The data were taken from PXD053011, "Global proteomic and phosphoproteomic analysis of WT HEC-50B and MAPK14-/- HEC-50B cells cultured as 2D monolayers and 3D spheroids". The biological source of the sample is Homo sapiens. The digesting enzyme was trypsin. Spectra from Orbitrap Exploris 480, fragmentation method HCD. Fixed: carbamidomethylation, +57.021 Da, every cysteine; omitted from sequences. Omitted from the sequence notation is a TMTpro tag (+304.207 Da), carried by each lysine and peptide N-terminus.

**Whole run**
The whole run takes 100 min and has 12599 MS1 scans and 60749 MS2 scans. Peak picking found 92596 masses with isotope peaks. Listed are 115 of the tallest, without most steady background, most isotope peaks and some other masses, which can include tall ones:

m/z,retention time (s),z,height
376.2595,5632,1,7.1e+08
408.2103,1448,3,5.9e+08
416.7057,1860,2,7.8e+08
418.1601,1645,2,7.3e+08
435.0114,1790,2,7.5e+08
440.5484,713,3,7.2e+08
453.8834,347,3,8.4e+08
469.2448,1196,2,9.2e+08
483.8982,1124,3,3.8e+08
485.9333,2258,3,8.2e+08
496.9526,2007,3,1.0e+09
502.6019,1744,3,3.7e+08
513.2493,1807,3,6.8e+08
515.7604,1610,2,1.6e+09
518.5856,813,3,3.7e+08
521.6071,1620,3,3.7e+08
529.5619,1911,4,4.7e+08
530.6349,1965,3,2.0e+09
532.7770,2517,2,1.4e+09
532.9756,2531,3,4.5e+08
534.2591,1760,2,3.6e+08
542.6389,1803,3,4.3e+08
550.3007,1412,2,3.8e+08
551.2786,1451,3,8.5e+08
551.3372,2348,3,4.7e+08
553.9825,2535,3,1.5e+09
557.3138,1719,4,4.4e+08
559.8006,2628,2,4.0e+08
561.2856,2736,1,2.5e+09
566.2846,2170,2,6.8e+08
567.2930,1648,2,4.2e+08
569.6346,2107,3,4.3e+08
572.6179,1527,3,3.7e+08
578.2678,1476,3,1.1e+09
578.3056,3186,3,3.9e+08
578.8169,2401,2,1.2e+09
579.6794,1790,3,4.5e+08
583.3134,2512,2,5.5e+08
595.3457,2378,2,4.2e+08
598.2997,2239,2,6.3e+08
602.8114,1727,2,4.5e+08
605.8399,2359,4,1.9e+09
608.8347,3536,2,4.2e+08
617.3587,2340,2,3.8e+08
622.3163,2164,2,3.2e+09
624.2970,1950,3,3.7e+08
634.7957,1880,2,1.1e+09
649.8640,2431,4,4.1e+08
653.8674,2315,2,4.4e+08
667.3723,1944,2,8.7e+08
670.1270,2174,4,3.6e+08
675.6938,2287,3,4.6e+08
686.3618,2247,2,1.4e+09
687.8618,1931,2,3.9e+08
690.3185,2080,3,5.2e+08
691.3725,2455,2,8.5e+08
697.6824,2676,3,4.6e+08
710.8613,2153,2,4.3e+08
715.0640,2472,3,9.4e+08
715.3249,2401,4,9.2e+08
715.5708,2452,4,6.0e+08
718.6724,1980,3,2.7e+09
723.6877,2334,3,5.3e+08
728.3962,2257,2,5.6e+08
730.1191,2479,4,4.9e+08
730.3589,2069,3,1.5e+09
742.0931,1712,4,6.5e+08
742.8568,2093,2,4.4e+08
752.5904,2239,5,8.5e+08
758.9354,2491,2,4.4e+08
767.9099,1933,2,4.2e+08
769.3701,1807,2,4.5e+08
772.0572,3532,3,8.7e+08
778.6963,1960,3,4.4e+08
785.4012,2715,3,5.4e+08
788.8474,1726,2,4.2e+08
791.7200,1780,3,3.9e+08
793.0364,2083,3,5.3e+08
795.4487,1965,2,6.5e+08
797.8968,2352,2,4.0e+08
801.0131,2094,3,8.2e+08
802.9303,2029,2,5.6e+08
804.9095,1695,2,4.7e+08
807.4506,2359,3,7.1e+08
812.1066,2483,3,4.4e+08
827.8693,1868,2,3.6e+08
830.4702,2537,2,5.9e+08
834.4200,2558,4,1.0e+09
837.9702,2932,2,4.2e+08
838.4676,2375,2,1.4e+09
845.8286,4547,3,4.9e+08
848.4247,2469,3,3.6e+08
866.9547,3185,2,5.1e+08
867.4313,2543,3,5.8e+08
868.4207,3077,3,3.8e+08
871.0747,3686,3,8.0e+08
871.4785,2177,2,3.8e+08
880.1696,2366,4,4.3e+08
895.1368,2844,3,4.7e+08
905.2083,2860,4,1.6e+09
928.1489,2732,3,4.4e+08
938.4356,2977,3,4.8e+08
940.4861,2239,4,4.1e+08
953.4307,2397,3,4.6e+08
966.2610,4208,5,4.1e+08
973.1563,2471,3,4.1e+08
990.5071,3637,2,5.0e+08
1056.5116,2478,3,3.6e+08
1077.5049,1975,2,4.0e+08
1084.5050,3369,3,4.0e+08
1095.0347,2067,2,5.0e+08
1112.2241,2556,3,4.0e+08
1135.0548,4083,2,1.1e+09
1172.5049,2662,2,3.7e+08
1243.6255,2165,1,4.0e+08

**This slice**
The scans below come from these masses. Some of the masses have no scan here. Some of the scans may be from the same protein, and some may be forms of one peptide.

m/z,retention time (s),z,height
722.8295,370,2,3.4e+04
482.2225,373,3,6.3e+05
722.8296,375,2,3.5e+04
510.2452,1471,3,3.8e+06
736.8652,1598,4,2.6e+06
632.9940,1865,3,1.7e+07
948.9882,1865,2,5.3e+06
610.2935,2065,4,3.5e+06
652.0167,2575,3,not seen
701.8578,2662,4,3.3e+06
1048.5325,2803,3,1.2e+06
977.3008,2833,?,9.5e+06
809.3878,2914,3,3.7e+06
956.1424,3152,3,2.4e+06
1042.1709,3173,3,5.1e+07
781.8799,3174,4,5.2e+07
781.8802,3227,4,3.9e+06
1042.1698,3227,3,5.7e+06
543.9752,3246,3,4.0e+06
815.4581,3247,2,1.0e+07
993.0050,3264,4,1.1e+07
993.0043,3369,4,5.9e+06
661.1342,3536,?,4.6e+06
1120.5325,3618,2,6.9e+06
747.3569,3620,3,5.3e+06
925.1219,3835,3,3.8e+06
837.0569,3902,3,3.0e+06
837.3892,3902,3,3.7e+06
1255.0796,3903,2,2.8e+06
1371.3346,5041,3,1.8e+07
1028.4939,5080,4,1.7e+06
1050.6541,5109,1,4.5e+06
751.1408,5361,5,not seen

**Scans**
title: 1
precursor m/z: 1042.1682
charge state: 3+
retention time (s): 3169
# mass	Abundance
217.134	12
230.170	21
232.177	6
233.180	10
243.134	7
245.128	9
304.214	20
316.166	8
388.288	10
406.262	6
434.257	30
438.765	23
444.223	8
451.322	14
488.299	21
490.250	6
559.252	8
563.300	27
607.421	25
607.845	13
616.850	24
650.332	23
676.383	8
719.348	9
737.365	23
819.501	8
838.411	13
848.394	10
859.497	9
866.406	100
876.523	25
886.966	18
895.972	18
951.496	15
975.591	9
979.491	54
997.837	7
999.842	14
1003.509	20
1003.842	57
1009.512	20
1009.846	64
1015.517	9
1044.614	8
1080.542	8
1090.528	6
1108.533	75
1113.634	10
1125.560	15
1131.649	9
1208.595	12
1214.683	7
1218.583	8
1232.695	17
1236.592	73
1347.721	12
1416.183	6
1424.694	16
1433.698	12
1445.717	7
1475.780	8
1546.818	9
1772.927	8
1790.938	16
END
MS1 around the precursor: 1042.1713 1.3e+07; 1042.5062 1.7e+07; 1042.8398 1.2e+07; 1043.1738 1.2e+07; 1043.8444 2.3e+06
Peaks accounted for:
mz,ion
217.13,internal-PF-CO
243.13,internal-EL
245.13,internal-PF
304.21,y2²⁺
316.17,internal-PFA
406.26,a1
434.26,b1
438.77,y5²⁺
444.22,internal-QPFA
451.32,y1
488.30,y6²⁺
559.25,internal-PFAQD
563.30,b2
607.42,y2
616.85,y9-H3PO4²⁺
650.33,b3
719.35,b4-H2O
737.37,b4
819.50,y4
838.41,a5
848.39,b5-H2O
859.50,y5-NH3
866.41,b5
876.52,y5
895.97,y14-H3PO4²⁺
951.50,a6
975.59,y6
979.49,b6
1009.51,prec-H3PO4³⁺
1009.85,prec-H3PO4³⁺+i
1044.61,y7-H3PO4
1080.54,a7
1090.53,b7-H2O
1108.53,b7
1125.56,y7-NH3
1131.65,y8-H3PO4
1208.60,a8
1218.58,b8-H2O
1232.70,y9-H3PO4
1236.59,b8
1347.72,y10-H3PO4
1475.78,y11-H3PO4
1546.82,y12-H3PO4
1790.94,y14-H3PO4
Best candidate: EESSELEQPFAQDTSS[Phospho]VGPDRK (confidence 0.85); or EESSELEQPFAQDTS[Phospho]SVGPDRK (confidence 0.10)
The doubt is over which residue is modified.

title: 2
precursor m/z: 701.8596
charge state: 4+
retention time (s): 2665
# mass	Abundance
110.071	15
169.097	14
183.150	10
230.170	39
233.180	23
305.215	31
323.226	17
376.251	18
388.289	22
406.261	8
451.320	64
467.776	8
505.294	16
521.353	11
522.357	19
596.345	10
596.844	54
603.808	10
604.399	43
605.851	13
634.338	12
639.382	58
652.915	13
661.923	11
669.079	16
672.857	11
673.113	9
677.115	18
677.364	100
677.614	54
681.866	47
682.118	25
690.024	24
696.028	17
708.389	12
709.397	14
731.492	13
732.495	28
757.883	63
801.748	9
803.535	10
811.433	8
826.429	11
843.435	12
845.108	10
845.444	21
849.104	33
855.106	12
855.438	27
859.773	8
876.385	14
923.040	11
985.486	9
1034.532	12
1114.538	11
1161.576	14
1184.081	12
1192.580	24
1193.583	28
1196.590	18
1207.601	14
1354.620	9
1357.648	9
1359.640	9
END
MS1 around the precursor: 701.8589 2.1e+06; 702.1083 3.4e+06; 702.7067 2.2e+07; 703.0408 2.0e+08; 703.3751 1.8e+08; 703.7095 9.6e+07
Peaks accounted for:
mz,ion
305.22,tag ion
376.25,b1
451.32,y1
505.29,b2
596.84,b6-H3PO4²⁺
634.34,b3
639.38,y3
677.36,prec-H3PO4⁴⁺
677.61,prec-H3PO4⁴⁺+i
757.88,y11²⁺
811.43,y5
985.49,y7
1034.53,b14-H3PO4²⁺
1114.54,y8
Best candidate: AEEGKS[Phospho]PFRESSGDGMK (confidence 0.99)

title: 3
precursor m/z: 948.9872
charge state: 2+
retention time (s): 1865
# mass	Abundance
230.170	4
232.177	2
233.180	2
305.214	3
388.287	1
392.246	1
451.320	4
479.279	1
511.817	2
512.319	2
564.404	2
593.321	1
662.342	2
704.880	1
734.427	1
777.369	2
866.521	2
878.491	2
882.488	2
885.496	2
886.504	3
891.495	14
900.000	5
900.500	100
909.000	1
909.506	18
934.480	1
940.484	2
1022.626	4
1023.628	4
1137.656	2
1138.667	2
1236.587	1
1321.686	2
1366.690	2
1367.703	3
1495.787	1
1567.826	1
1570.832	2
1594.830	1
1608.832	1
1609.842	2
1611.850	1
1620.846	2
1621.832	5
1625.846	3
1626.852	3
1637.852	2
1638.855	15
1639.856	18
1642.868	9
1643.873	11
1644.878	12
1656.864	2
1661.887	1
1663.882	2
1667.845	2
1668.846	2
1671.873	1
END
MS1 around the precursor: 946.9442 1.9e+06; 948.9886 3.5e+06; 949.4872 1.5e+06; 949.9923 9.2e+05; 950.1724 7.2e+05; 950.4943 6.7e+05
Peaks accounted for:
mz,ion
305.21,tag ion
392.25,b1
451.32,y1
479.28,b2
511.82,y6²⁺
512.32,y6²⁺+i
564.40,y2
593.32,b3
662.34,b4-H3PO4
777.37,b5-H3PO4
866.52,y5
900.00,prec-H3PO4²⁺
1022.63,y6
1023.63,y6+i
1137.66,y7
1138.67,y7+i
Best candidate: SSNS[Phospho]DRSTNLK (confidence 0.90)

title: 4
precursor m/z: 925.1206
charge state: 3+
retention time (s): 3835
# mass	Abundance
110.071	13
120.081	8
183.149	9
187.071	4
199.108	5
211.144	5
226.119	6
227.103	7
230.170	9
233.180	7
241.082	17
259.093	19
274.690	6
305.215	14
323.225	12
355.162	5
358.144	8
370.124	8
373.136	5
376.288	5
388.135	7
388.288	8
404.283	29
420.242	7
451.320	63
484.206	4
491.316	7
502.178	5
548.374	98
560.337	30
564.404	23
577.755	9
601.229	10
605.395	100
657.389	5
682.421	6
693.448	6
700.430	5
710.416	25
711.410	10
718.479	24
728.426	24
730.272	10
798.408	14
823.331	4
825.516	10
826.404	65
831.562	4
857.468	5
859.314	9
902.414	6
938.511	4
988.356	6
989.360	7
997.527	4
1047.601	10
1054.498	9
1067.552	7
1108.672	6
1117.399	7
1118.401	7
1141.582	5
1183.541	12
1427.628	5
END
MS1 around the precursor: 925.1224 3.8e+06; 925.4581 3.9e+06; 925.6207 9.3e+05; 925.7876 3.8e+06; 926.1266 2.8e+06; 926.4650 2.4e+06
Peaks accounted for:
mz,ion
187.07,internal-EG
241.08,internal-EE-H2O
259.09,internal-EE
274.69,y2²⁺
305.22,tag ion
358.14,internal-PME
370.12,internal-EEE-H2O
373.14,internal-EGGE
376.29,a1
388.14,internal-EEE
404.28,b1
451.32,y1
491.32,b2
548.37,y2
560.34,b3-H3PO4
601.23,internal-PMEGGE
605.40,y3
657.39,b4-H3PO4
718.48,y4
728.43,b5-H3PO4
798.41,a5
826.40,b5
831.56,y5
1054.50,b7
1183.54,b8
Best candidate: VSS[Phospho]PAPMEGGEEEEELLGPK (confidence 0.98)

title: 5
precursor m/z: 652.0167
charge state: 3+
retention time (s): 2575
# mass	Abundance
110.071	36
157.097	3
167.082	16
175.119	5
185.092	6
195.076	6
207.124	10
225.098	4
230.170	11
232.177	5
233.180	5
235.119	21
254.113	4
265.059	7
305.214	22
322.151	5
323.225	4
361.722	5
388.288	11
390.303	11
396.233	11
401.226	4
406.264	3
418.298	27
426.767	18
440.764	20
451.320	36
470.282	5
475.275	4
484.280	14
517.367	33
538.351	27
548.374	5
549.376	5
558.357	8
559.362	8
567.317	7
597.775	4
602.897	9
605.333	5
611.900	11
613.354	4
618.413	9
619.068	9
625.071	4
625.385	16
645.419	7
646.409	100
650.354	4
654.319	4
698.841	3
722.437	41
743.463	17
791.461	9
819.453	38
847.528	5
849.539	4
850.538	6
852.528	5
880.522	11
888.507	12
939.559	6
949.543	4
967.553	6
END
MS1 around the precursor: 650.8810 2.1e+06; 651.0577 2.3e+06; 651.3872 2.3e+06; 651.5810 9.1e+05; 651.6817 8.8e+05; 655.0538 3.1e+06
Peaks accounted for:
mz,ion
110.07,imm H
157.10,internal-SP-CO
167.08,internal-SP-H2O
185.09,internal-SP
207.12,internal-PH-CO
225.10,internal-HS
235.12,internal-PH
265.06,internal-PS[Phospho]
305.21,tag ion
322.15,internal-PHS
361.72,y4²⁺
390.30,a1
396.23,y5-H3PO4²⁺
418.30,b1
440.76,b5²⁺
451.32,y1
475.28,b6-H2O²⁺
484.28,b6²⁺
517.37,b2
538.35,y2
567.32,b8-H3PO4²⁺
605.33,y9-H3PO4²⁺
618.41,a3
625.39,y3
646.41,b3
654.32,y9²⁺
722.44,y4
743.46,b4
791.46,y5-H3PO4
852.53,a5
880.52,b5
888.51,y6-H3PO4
939.56,a6
949.54,b6-H2O
967.55,b6
Best candidate: LVEPHSPS[Phospho]PSSK with an M+1 precursor (confidence 0.99)

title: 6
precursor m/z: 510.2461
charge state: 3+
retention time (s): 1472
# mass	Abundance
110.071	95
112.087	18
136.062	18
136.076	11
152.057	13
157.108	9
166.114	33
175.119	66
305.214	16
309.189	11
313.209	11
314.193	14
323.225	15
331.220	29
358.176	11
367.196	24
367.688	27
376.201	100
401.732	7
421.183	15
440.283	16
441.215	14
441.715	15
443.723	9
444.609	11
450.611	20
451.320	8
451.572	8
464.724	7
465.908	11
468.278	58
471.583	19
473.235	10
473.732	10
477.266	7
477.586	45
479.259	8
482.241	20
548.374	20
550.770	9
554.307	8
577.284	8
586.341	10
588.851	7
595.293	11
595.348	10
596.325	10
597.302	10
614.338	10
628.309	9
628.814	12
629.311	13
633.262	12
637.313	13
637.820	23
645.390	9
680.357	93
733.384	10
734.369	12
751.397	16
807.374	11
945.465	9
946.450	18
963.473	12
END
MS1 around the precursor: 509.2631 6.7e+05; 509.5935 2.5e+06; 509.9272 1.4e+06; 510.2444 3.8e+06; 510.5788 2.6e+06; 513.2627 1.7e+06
Peaks accounted for:
mz,ion
110.07,imm H
112.09,imm R-NH3
136.08,imm Y
157.11,y1-H2O
166.11,y2²⁺
175.12,y1
305.21,tag ion
313.21,y2-H2O
314.19,y2-NH3
331.22,y2
376.20,y6-H3PO4²⁺
440.28,a1
443.72,b5-H3PO4²⁺
468.28,b1
477.59,prec-H3PO4³⁺
482.24,y8-H3PO4²⁺
550.77,b7-H3PO4²⁺
614.34,y5-H3PO4
680.36,b3
751.40,y6-H3PO4
963.47,y8-H3PO4
Best candidate: YPDHS[Phospho]VDRR (confidence 0.99)

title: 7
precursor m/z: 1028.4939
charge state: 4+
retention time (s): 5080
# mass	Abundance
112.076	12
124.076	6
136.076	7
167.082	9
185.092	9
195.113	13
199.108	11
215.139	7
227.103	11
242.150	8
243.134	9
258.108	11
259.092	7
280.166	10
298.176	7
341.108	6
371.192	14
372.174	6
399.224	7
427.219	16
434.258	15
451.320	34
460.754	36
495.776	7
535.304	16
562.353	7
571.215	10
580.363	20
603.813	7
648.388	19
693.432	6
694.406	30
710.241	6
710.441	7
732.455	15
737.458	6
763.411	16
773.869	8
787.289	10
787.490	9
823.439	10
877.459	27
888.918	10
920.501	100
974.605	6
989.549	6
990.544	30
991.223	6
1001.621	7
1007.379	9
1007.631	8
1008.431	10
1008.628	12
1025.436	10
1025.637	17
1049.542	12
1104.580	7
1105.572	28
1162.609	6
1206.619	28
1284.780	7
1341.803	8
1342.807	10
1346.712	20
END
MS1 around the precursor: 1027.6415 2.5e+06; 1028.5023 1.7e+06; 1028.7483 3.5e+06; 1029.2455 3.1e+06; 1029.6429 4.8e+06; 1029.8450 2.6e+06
Peaks accounted for:
mz,ion
167.08,internal-PS-H2O
185.09,internal-PS
199.11,internal-EP-CO
215.14,internal-TI
227.10,internal-EP
242.15,internal-LQ
243.13,internal-EI
258.11,internal-QE
259.09,internal-EE
280.17,internal-PSL-H2O
298.18,internal-PSL
371.19,internal-LQE
372.17,internal-EIE
427.22,internal-EPSL
434.26,b1
451.32,y1
460.75,y5²⁺
535.30,b2
562.35,y2-H2O
580.36,y2
648.39,b3
694.41,y3
763.41,b4
877.46,b5
920.50,y5
990.54,b6
1049.54,y6
1105.57,b7
1346.71,y9
Best candidate: ETIN[Deamidated]NLDT[Phospho]SSSDFTILQEIEEPSLEPENEK (confidence 0.85)

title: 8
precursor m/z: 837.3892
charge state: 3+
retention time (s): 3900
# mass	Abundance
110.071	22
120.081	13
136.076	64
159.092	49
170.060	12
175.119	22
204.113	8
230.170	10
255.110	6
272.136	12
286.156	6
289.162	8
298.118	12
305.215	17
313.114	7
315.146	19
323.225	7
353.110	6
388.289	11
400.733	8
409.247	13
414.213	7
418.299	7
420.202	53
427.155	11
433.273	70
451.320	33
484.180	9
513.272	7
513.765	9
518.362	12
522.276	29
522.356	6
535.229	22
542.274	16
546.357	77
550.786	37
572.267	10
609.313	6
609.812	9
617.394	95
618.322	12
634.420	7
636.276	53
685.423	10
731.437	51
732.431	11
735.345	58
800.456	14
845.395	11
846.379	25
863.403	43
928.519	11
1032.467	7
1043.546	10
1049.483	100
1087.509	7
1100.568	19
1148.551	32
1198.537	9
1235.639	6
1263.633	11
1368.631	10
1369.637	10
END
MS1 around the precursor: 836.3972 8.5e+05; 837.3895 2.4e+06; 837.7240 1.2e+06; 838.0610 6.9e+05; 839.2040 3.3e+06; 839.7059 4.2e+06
Peaks accounted for:
mz,ion
136.08,imm Y
159.09,imm W
175.12,y1
272.14,y2-NH3
286.16,internal-VW
289.16,y2
305.22,tag ion
315.15,internal-WQ
414.21,internal-VWQ
420.20,y3
433.27,b1
518.36,a2
535.23,y4
546.36,b2
617.39,b3
636.28,y5
731.44,b4
735.35,y6
800.46,b5-H3PO4
845.40,y7-H2O
846.38,y7-NH3
863.40,y7
928.52,b6-H3PO4
1043.55,b7-H3PO4
1049.48,y8
1100.57,b8-H3PO4
1148.55,y9
1198.54,b8
1263.63,b9-H3PO4
1368.63,y11
1369.64,y11+i
Best candidate: QIANS[Phospho]QDGYVWQVTDMNR with an M+1 precursor (confidence 0.99)

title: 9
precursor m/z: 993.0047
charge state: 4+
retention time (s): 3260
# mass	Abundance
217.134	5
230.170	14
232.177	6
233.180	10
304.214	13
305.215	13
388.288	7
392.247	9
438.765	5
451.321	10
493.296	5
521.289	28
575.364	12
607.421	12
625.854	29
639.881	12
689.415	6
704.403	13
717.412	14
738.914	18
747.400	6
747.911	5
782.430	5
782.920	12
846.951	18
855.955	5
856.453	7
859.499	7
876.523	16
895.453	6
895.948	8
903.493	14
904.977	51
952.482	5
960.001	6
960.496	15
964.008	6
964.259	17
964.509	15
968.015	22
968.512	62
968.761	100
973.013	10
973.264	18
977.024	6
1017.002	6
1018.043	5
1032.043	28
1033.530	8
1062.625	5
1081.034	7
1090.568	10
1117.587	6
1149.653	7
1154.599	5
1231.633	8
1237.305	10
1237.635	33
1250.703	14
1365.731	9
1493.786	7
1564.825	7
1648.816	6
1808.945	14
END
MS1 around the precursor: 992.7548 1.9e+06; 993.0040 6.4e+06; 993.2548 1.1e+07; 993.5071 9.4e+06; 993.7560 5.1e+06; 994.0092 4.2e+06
Compared with scan 1, the neutral mass is about 844.51 Da heavier. Shared peaks include scan 1's y1, y2, y2²⁺, y5 and y5²⁺.
Peaks accounted for:
mz,ion
304.21,y2²⁺
305.22,tag ion
392.25,b1
438.77,y5²⁺
451.32,y1
493.30,a2
521.29,b2
575.36,b5²⁺
607.42,y2
625.85,y9²⁺
639.88,b6²⁺
689.42,a4
704.40,b7²⁺
717.41,b4
738.91,b8-H3PO4²⁺
747.40,y11²⁺
782.43,b9-H3PO4²⁺
782.92,y12²⁺
846.95,b10-H3PO4²⁺
856.45,y13²⁺
859.50,y5-NH3
876.52,y5
895.95,b10²⁺
903.49,b11-H3PO4²⁺
904.98,y14²⁺
952.48,b11²⁺
960.00,y15-H2O²⁺
960.50,y15-NH3²⁺
968.02,b12-H3PO4²⁺
968.51,prec-H3PO4⁴⁺
968.76,prec-H3PO4⁴⁺+i
1017.00,b12²⁺
1032.04,b13-H3PO4²⁺
1033.53,y16²⁺
1062.63,y7
1081.03,b13²⁺
1149.65,y8
1154.60,y18²⁺
1250.70,y9
1365.73,y10
1493.79,y11
1564.83,y12
1808.95,y14
Best candidate: SEPVKEES[Phospho]SELEQPFAQDTSSVGPDRK (confidence 0.70); or SEPVKEESS[Phospho]ELEQPFAQDTSSVGPDRK (confidence 0.30)
The doubt is over which residue is modified.

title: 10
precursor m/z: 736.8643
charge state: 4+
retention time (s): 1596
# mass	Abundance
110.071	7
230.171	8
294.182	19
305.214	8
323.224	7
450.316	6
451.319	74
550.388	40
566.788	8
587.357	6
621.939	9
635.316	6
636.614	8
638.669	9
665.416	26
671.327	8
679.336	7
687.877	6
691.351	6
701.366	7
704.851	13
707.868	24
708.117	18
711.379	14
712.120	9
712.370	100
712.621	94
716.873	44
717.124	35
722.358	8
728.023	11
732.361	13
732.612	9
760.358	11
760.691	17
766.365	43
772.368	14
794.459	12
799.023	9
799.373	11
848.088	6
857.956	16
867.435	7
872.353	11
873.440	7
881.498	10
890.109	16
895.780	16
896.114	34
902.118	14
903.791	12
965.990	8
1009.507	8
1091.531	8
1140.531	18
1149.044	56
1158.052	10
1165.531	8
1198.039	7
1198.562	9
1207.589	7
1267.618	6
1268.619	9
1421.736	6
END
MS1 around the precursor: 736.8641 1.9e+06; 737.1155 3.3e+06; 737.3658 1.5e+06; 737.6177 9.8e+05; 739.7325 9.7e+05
Peaks accounted for:
mz,ion
110.07,imm H
294.18,b3-H3PO4²⁺
305.21,tag ion
451.32,y1
550.39,y2
566.79,b8-H3PO4²⁺
587.36,b3-H3PO4
635.32,b9-H3PO4²⁺
665.42,y3
711.38,y11²⁺
712.37,prec-H3PO4⁴⁺
712.62,prec-H3PO4⁴⁺+i
732.36,prec-H2O⁴⁺
732.61,prec-NH3⁴⁺
760.69,b18³⁺
794.46,y4
799.02,b19³⁺
857.96,y13²⁺
881.50,y5
965.99,y15²⁺
1009.51,y16²⁺
1091.53,b18-H3PO4²⁺
1140.53,b18²⁺
1149.04,b19-H3PO4²⁺
1198.04,b19²⁺
1198.56,b20-H3PO4²⁺
1421.74,y11
Best candidate: RGS[Phospho]QNSSEHRPPASSTSEDVK (confidence 0.95)

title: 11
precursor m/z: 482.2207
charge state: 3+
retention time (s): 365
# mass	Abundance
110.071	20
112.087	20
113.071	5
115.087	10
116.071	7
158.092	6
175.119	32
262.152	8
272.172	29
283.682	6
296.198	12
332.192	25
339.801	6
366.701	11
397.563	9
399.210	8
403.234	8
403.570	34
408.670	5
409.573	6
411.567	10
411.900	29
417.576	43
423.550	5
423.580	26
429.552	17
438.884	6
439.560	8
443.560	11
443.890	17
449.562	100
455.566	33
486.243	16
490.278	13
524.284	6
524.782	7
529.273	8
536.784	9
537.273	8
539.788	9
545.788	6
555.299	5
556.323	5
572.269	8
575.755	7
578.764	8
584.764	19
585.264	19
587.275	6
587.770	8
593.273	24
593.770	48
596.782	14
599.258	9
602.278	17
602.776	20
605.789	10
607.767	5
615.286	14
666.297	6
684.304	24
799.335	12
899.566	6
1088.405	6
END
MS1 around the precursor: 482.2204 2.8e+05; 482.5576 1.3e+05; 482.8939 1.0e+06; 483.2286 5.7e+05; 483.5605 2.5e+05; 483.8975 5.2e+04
Peaks accounted for:
mz,ion
110.07,imm H
112.09,imm R-NH3
158.09,y1-NH3
175.12,y1
262.15,y2
332.19,b3²⁺
366.70,b4-H3PO4²⁺
399.21,y3
449.56,prec-H3PO4³⁺
486.24,y4
615.29,y5
684.30,y6-H3PO4
799.34,y7-H3PO4
Best candidate: SRDS[Phospho]ESHSR (confidence 0.99)

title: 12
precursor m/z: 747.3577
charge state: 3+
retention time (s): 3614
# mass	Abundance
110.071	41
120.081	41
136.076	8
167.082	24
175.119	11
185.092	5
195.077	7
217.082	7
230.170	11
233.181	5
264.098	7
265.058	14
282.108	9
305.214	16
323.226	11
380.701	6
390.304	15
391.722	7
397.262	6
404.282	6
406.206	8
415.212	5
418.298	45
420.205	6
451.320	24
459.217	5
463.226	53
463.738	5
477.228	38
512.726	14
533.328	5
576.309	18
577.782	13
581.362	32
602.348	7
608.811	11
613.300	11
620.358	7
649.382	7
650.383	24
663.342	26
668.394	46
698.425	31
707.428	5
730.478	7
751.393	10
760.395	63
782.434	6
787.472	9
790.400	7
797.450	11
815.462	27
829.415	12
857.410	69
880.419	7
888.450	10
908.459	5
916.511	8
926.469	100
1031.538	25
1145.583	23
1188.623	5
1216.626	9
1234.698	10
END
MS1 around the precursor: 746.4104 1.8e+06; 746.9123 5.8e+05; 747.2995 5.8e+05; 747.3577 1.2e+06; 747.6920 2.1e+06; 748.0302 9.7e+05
Peaks accounted for:
mz,ion
120.08,imm F
136.08,imm Y
167.08,internal-PS-H2O
175.12,y1
185.09,internal-PS
217.08,internal-TD
265.06,internal-PS[Phospho]
305.21,tag ion
380.70,y8²⁺
390.30,a1
406.21,y4
415.21,y9-H3PO4²⁺
418.30,b1
463.23,y5
463.74,y10-H3PO4²⁺
512.73,y10²⁺
576.31,y6
581.36,b2
650.38,b3-H2O
663.34,y7
668.39,b3
760.40,y8
787.47,a4
797.45,b4-H2O
815.46,b4
829.42,y9-H3PO4
916.51,b5
926.47,y10-H3PO4
1031.54,b6
1145.58,b7
1188.62,a8
1216.63,b8
Best candidate: IYSFTDNAPS[Phospho]PSIGGSSR (confidence 0.99)

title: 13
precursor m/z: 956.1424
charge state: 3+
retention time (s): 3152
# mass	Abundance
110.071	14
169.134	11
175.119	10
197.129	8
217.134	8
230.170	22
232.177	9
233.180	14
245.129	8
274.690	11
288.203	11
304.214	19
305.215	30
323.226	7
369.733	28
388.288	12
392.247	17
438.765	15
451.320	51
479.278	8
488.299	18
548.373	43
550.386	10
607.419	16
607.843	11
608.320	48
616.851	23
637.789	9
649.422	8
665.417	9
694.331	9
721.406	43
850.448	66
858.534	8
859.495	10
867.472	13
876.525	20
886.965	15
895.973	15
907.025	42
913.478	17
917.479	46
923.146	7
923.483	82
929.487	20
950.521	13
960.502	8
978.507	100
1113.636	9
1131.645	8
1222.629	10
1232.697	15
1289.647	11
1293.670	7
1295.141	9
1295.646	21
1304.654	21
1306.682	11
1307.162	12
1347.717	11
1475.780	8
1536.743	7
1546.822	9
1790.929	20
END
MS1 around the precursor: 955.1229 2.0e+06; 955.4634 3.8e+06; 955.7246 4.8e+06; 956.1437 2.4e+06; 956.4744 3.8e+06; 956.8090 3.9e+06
Against scan 1, the neutral mass is about 258.08 Da lighter. Shared peaks include that scan's y1, y2, y2²⁺, y5, y5²⁺ and y6²⁺. Moved by the same mass: that scan's b3 to 392.25 (b1 here), b4 to 479.28 (b2 here), b5 to 608.32 (b3 here), b6 to 721.41 (b4 here), b7 to 850.45 (b5 here).
Peaks accounted for:
mz,ion
217.13,internal-PF-CO
245.13,internal-PF
304.21,y2²⁺
305.22,tag ion
392.25,b1
438.77,y5²⁺
451.32,y1
479.28,b2
488.30,y6²⁺
607.42,y2
608.32,b3
616.85,y9-H3PO4²⁺
721.41,b4
850.45,b5
859.50,y5-NH3
876.53,y5
895.97,y14-H3PO4²⁺
923.48,prec-H3PO4³⁺
960.50,b6-H2O
978.51,b6
1131.65,y8-H3PO4
1222.63,b8
1232.70,y9-H3PO4
1293.67,b9
1347.72,y10-H3PO4
1475.78,y11-H3PO4
1536.74,b11
1546.82,y12-H3PO4
1790.93,y14-H3PO4
Best candidate: SSELEQPFAQDTSS[Phospho]VGPDRK (confidence 0.50); or SSELEQPFAQDTS[Phospho]SVGPDRK (confidence 0.45)
The doubt is over which residue is modified.

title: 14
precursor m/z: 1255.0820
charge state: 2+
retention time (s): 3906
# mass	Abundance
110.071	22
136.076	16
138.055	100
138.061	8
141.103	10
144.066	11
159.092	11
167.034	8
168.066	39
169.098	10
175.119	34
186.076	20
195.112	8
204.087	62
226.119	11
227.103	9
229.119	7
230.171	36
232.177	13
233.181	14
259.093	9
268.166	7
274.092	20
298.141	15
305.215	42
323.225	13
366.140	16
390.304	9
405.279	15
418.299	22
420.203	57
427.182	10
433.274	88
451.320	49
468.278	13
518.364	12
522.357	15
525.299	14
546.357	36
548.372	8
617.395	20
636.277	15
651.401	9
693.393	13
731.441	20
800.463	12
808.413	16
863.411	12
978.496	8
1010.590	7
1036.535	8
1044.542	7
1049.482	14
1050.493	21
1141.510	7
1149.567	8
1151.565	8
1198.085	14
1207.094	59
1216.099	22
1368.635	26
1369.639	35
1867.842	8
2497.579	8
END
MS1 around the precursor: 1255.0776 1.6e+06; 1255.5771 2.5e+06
Peaks accounted for:
mz,ion
136.08,imm Y
159.09,imm W
175.12,y1
305.22,tag ion
405.28,a1
420.20,y3
433.27,b1
518.36,a2
546.36,b2
617.40,b3
636.28,y5
731.44,b4
800.46,b5-H3PO4
863.41,y7
1049.48,y8
1368.64,y11
1369.64,y11+i
Best candidate: QIANS[Phospho]QDGYVWQVTDMNR (confidence 0.99)

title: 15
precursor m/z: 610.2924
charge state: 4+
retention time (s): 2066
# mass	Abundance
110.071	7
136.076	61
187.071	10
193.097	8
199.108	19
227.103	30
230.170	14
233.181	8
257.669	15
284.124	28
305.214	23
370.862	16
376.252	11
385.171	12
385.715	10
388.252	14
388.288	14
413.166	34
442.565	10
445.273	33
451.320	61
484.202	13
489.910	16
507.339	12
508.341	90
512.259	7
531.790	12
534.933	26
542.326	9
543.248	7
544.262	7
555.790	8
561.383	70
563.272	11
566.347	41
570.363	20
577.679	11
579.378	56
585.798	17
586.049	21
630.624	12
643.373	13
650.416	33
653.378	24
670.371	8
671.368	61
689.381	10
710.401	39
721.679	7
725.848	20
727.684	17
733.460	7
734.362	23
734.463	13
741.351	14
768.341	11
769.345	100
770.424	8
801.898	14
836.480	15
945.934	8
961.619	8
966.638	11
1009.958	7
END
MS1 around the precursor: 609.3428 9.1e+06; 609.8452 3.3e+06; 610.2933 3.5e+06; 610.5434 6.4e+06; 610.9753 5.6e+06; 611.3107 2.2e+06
Peaks accounted for:
mz,ion
110.07,imm H
136.08,imm Y
305.21,tag ion
385.72,b4²⁺
451.32,y1
555.79,b7-H3PO4²⁺
566.35,y2
585.80,prec-H3PO4⁴⁺
586.05,prec-H3PO4⁴⁺+i
653.38,y3
710.40,y4
734.36,b11-H3PO4²⁺
770.42,b4
Best candidate: HGRDS[Phospho]RDGWGGYGSDK (confidence 0.90)

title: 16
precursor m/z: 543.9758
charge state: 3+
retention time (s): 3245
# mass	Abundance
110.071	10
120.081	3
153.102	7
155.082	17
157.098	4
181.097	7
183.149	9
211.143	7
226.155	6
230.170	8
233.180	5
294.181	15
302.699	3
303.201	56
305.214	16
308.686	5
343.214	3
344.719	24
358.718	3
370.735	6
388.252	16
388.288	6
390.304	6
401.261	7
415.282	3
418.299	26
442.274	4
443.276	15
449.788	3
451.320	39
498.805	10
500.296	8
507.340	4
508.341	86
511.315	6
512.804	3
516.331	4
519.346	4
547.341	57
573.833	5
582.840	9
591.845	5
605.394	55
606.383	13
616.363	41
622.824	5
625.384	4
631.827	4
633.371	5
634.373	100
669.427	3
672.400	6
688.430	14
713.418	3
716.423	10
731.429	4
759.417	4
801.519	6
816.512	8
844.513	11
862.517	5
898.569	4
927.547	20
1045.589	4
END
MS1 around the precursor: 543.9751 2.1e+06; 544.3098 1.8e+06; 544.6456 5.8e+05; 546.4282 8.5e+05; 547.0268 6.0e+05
Peaks accounted for:
mz,ion
155.08,internal-PG
183.15,internal-PL-CO
211.14,internal-PL
303.20,y3²⁺
305.21,tag ion
344.72,y4-H3PO4²⁺
390.30,a1
401.26,y5-H3PO4²⁺
418.30,b1
449.79,y6-H3PO4²⁺
451.32,y1
508.34,y2
511.32,prec-H3PO4³⁺
519.35,a2
547.34,b2
605.39,y3
606.38,a3
616.36,b3-H2O
634.37,b3
688.43,y4-H3PO4
713.42,b4-H2O
731.43,b4
801.52,y5-H3PO4
816.51,a5
844.51,b5
898.57,y6-H3PO4
927.55,b6-H3PO4
Best candidate: LESPLT[Phospho]PGK (confidence 0.99)

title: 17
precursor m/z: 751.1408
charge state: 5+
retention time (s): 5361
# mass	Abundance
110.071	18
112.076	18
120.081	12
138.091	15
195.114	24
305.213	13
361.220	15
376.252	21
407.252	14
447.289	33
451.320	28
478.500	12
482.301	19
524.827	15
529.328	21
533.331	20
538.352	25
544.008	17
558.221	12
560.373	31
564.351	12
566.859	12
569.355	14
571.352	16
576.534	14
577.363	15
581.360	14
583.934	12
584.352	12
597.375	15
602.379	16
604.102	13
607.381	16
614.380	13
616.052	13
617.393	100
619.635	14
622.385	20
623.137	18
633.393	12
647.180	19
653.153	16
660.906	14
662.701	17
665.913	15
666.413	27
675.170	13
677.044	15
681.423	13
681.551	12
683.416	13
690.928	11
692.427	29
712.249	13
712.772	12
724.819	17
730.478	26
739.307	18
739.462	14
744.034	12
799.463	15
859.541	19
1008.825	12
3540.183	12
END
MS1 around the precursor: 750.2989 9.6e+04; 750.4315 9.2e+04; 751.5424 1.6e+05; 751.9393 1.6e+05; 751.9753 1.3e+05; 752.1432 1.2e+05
Peaks accounted for: none
Best candidate: no confident match

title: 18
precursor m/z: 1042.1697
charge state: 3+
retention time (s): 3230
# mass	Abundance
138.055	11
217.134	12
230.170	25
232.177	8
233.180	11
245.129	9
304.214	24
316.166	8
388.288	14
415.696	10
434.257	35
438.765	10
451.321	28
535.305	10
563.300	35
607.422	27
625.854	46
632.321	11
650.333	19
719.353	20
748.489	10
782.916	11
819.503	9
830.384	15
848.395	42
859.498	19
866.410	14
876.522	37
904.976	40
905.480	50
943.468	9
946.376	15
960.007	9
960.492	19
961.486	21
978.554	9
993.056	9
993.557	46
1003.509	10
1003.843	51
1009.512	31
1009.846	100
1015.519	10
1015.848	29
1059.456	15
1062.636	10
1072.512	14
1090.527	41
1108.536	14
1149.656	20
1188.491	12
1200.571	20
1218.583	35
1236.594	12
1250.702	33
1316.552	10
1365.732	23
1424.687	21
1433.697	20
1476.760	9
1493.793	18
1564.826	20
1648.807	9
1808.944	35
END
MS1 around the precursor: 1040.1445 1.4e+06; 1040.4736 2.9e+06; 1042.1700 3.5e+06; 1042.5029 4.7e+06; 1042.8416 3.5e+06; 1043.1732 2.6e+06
The same precursor as scan 1. A modification may sit on another residue here, which would move the fragments between the two sites. Shared peaks include that scan's b2, b3, y1, y2, y2²⁺, y4, y5 and y5²⁺.
Peaks accounted for:
mz,ion
217.13,internal-PF-CO
245.13,internal-PF
304.21,y2²⁺
316.17,internal-PFA
434.26,b1
438.77,y5²⁺
451.32,y1
535.31,a2
563.30,b2
607.42,y2
625.85,y9²⁺
632.32,b3-H2O
650.33,b3
719.35,b4-H3PO4
782.92,y12²⁺
819.50,y4
848.40,b5-H3PO4
859.50,y5-NH3
876.52,y5
904.98,y14²⁺
905.48,y14²⁺+i
946.38,b5
960.01,y15-H2O²⁺
960.49,y15-NH3²⁺
961.49,b6-H3PO4
1009.51,prec-H3PO4³⁺
1009.85,prec-H3PO4³⁺+i
1059.46,b6
1090.53,b7-H3PO4
1149.66,y8
1188.49,b7
1218.58,b8-H3PO4
1250.70,y9
1316.55,b8
1365.73,y10
1476.76,y11-NH3
1493.79,y11
1564.83,y12
1808.94,y14
Best candidate: EESS[Phospho]ELEQPFAQDTSSVGPDRK (confidence 0.98)

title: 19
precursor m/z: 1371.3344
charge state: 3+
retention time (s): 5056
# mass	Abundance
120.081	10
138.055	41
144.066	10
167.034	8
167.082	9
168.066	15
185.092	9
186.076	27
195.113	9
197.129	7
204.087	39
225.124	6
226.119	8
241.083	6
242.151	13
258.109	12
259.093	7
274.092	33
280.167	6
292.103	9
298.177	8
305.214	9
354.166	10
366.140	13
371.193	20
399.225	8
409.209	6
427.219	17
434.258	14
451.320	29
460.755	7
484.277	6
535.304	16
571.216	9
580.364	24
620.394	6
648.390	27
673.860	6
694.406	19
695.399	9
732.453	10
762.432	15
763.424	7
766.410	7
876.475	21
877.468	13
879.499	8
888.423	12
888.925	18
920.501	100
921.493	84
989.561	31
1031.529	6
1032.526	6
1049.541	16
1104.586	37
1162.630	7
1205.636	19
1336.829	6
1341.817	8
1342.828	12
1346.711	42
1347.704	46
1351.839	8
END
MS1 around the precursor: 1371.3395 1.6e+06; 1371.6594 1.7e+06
Peaks accounted for:
mz,ion
120.08,imm F
167.08,internal-PS-H2O
185.09,internal-PS
241.08,internal-EE-H2O
242.15,internal-LQ
258.11,internal-QE
259.09,internal-EE
280.17,internal-PSL-H2O
298.18,internal-PSL
305.21,tag ion
371.19,internal-LQE
427.22,internal-EPSL
434.26,b1
451.32,y1
460.76,y5²⁺
484.28,internal-ILQE
535.30,b2
580.36,y2
620.39,a3
648.39,b3
673.86,y9²⁺
694.41,y3
762.43,b4
876.48,b5
920.50,y5
989.56,b6
1031.53,y6-H2O
1032.53,y6-NH3
1049.54,y6
1104.59,b7
1162.63,y7
1205.64,b8
1346.71,y9
1347.70,y9+i
Best candidate: ETINNLDTS[Phospho]SSDFTILQEIEEPSLEPENEK with an M+2 precursor (confidence 0.30); or ETINNLDTSS[Phospho]SDFTILQEIEEPSLEPENEK with an M+2 precursor (confidence 0.30); or ETINNLDTSSS[Phospho]DFTILQEIEEPSLEPENEK with an M+2 precursor (confidence 0.25); or ETINNLDTSSSDFT[Phospho]ILQEIEEPSLEPENEK with an M+2 precursor (confidence 0.10)
The doubt is over which residue is modified.

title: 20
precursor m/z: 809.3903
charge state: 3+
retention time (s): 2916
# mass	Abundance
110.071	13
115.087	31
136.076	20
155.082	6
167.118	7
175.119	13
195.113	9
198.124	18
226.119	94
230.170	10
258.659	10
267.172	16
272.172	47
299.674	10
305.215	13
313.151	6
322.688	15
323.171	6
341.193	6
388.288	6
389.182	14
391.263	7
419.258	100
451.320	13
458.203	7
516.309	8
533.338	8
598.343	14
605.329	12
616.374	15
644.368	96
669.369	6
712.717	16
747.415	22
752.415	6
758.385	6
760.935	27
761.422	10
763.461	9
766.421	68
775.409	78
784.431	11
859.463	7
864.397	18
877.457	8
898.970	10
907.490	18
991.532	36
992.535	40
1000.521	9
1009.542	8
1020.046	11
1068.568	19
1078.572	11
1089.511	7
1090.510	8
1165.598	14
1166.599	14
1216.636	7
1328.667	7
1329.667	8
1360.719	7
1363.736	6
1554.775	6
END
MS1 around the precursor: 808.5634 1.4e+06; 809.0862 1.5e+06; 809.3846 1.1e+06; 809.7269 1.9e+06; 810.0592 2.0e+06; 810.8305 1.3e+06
Peaks accounted for:
mz,ion
136.08,imm Y
155.08,internal-PG
175.12,y1
198.12,internal-PQ-CO
226.12,internal-PQ
272.17,y2
305.22,tag ion
313.15,internal-SPQ
323.17,internal-PQP
341.19,y3-H3PO4
389.18,internal-PQY
391.26,a1
419.26,b1
516.31,b2
616.37,a3
644.37,b3
669.37,y7-H3PO4
747.42,a4
758.39,b4-NH3
766.42,y8-H3PO4
775.41,b4
864.40,y8
991.53,y10-H3PO4
992.54,y10-H3PO4+i
1000.52,b6
1078.57,y11-H3PO4
1089.51,y10
1090.51,y10+i
1165.60,y12-H3PO4
1166.60,y12-H3PO4+i
1328.67,y13-H3PO4
1329.67,y13-H3PO4+i
Best candidate: NPQMPQYSSPQPGSALS[Phospho]PR (confidence 0.95)

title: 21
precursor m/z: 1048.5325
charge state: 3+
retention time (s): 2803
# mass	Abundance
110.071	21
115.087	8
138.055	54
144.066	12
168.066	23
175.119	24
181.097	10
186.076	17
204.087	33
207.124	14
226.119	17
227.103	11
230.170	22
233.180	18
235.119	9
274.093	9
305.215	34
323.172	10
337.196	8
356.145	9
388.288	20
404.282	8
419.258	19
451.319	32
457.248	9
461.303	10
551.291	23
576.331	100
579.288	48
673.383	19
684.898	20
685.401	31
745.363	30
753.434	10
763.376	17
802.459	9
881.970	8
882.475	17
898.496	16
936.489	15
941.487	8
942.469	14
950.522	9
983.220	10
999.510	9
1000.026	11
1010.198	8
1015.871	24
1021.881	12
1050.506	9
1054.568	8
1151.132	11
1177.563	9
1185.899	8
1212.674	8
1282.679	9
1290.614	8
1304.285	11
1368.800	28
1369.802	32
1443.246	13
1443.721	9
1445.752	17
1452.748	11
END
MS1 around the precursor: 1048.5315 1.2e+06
Peaks accounted for:
mz,ion
110.07,imm H
305.22,tag ion
419.26,b1
451.32,y1
551.29,a2
579.29,b2
684.90,y6²⁺
685.40,y6²⁺+i
745.36,b4-H3PO4
753.43,y7²⁺
881.97,y9²⁺
882.48,y9²⁺+i
941.49,b6-H3PO4
1054.57,b7-H3PO4
1368.80,y6
1369.80,y6+i
Best candidate: NCPS[Phospho]PVLIDCPHPNCNKK with an M+1 precursor (confidence 0.99)

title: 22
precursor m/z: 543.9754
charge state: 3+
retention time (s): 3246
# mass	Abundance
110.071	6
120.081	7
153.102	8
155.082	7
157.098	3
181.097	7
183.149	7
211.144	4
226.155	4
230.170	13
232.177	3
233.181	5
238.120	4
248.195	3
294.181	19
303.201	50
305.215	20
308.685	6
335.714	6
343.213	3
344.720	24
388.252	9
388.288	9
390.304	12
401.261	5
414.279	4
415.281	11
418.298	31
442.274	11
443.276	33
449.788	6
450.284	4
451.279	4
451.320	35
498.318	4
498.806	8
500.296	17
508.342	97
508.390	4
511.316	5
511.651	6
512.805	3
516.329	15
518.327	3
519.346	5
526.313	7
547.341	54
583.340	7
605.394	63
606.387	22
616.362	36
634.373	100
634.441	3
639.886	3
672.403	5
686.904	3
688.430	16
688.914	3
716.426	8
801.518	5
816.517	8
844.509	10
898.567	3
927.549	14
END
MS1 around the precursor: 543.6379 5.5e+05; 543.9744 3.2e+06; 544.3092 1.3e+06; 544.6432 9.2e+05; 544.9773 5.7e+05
The same precursor as scan 16 and at about the same time. Recurring here: that scan's b1, b2, b3, b5, y1, y2, y3 and y3²⁺.
Peaks accounted for:
mz,ion
155.08,internal-PG
183.15,internal-PL-CO
211.14,internal-PL
303.20,y3²⁺
305.22,tag ion
344.72,y4-H3PO4²⁺
390.30,a1
401.26,y5-H3PO4²⁺
418.30,b1
449.79,y6-H3PO4²⁺
451.32,y1
508.34,y2
511.32,prec-H3PO4³⁺
511.65,prec-H3PO4³⁺+i
519.35,a2
547.34,b2
605.39,y3
616.36,b3-H2O
634.37,b3
688.43,y4-H3PO4
801.52,y5-H3PO4
816.52,a5
844.51,b5
898.57,y6-H3PO4
927.55,b6-H3PO4
Best candidate: LESPLT[Phospho]PGK (confidence 0.99)

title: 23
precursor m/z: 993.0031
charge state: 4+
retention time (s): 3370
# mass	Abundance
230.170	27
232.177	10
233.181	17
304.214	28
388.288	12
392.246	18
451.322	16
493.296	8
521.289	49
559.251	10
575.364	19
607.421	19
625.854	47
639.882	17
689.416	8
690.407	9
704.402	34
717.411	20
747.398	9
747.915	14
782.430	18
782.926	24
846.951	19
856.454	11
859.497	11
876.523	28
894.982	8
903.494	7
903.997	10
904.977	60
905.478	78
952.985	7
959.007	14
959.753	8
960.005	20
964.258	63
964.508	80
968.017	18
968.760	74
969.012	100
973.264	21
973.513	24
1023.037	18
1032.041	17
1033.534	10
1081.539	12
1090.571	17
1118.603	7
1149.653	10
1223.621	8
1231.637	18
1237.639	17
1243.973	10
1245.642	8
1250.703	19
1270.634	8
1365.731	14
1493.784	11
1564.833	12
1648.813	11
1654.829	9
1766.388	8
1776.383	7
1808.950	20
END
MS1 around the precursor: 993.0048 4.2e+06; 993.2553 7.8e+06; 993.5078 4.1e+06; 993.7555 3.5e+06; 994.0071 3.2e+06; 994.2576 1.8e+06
Against scan 18, the neutral mass is about 844.50 Da heavier. Shared peaks include that scan's y8, y9, y9²⁺, y10, y11, y12, y14 and y14²⁺.
Peaks accounted for:
mz,ion
304.21,y2²⁺
392.25,b1
451.32,y1
493.30,a2
521.29,b2
559.25,internal-PFAQD
575.36,b5²⁺
607.42,y2
625.85,y9²⁺
639.88,b6²⁺
689.42,a4
704.40,b7²⁺
717.41,b4
747.40,y11²⁺
747.92,b8²⁺
782.43,b9-H3PO4²⁺
782.93,b9-H3PO4²⁺+i
846.95,b10-H3PO4²⁺
856.45,y13²⁺
859.50,y5-NH3
876.52,y5
903.49,b11-H3PO4²⁺
904.00,b11-H3PO4²⁺+i
904.98,y14²⁺
905.48,y14²⁺+i
960.01,y15-H2O²⁺
968.02,b12-H3PO4²⁺
969.01,y15²⁺
1032.04,b13-H3PO4²⁺
1033.53,y16²⁺
1149.65,y8
1250.70,y9
1365.73,y10
1493.78,y11
1564.83,y12
1808.95,y14
Best candidate: SEPVKEESS[Phospho]ELEQPFAQDTSSVGPDRK (confidence 0.85); or SEPVKEES[Phospho]SELEQPFAQDTSSVGPDRK (confidence 0.15)
The doubt is over which residue is modified.

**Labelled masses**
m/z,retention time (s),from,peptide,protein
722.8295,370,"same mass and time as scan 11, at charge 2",SRDS[Phospho]ESHSR,SAFB
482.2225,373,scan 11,SRDS[Phospho]ESHSR,SAFB
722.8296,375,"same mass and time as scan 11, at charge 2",SRDS[Phospho]ESHSR,SAFB
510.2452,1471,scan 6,YPDHS[Phospho]VDRR,SAFB
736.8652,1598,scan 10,RGS[Phospho]QNSSEHRPPASSTSEDVK,ZNF609
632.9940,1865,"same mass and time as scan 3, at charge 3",SSNS[Phospho]DRSTNLK,SAFB
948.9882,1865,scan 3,SSNS[Phospho]DRSTNLK,SAFB
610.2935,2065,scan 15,HGRDS[Phospho]RDGWGGYGSDK,SAFB (or a close relative)
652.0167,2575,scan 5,LVEPHSPS[Phospho]PSSK with an M+1 precursor,ZNF609
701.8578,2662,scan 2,AEEGKS[Phospho]PFRESSGDGMK,ZNF609
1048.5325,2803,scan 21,NCPS[Phospho]PVLIDCPHPNCNKK with an M+1 precursor,ZNF609
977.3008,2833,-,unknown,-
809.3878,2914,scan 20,NPQMPQYSSPQPGSALS[Phospho]PR,ARID1A
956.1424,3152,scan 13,SSELEQPFAQDTSS[Phospho]VGPDRK (site uncertain),SAFB (or a close relative)
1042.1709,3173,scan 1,EESSELEQPFAQDTSS[Phospho]VGPDRK (site uncertain),SAFB (or a close relative)
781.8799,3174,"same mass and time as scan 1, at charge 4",EESSELEQPFAQDTSS[Phospho]VGPDRK (site uncertain),SAFB (or a close relative)
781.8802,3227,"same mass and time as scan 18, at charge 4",EESS[Phospho]ELEQPFAQDTSSVGPDRK,SAFB (or a close relative)
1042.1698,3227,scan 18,EESS[Phospho]ELEQPFAQDTSSVGPDRK,SAFB (or a close relative)
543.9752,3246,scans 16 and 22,LESPLT[Phospho]PGK,ZNF609
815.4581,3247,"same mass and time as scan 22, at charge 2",LESPLT[Phospho]PGK,ZNF609
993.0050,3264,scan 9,SEPVKEES[Phospho]SELEQPFAQDTSSVGPDRK (site uncertain),SAFB (or a close relative)
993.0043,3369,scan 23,SEPVKEESS[Phospho]ELEQPFAQDTSSVGPDRK (site uncertain),SAFB (or a close relative)
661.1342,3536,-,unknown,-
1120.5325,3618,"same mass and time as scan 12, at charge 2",IYSFTDNAPS[Phospho]PSIGGSSR,ZNF609
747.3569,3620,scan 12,IYSFTDNAPS[Phospho]PSIGGSSR,ZNF609
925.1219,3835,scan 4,VSS[Phospho]PAPMEGGEEEEELLGPK,ARID1A
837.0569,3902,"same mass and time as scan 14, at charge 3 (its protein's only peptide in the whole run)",QIANS[Phospho]QDGYVWQVTDMNR,RO60 (rests on one peptide)
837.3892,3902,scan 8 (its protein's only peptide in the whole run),QIANS[Phospho]QDGYVWQVTDMNR with an M+1 precursor,RO60 (rests on one peptide)
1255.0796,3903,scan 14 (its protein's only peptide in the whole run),QIANS[Phospho]QDGYVWQVTDMNR,RO60 (rests on one peptide)
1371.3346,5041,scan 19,ETINNLDTS[Phospho]SSDFTILQEIEEPSLEPENEK with an M+2 precursor (site uncertain),SAFB
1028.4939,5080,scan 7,ETIN[Deamidated]NLDT[Phospho]SSSDFTILQEIEEPSLEPENEK,SAFB
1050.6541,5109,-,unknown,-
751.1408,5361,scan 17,unknown,-

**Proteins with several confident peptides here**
- Scans 1, 3, 6, 7, 9, 11, 13, 15, 18, 19 and 23: 8 peptides of Scaffold attachment factor B1 (SAFB, Q15424). These scans cover residues 187-216, 227-253, 504-514, 614-622, 757-765 and 790-805 of its 915 residues. 4 of the peptides could also come from a close relative.
- Scans 2, 5, 10, 12, 16, 21 and 22: 6 peptides of Zinc finger protein 609 (ZNF609, O15014). These scans cover residues 411-431, 488-505, 571-582, 741-749, 753-769 and 795-812 of its 1411 residues.
- Scans 4 and 20: 2 peptides of AT-rich interactive domain-containing protein 1A (ARID1A, O14497). These scans cover residues 756-774 and 1753-1772 of its 2285 residues.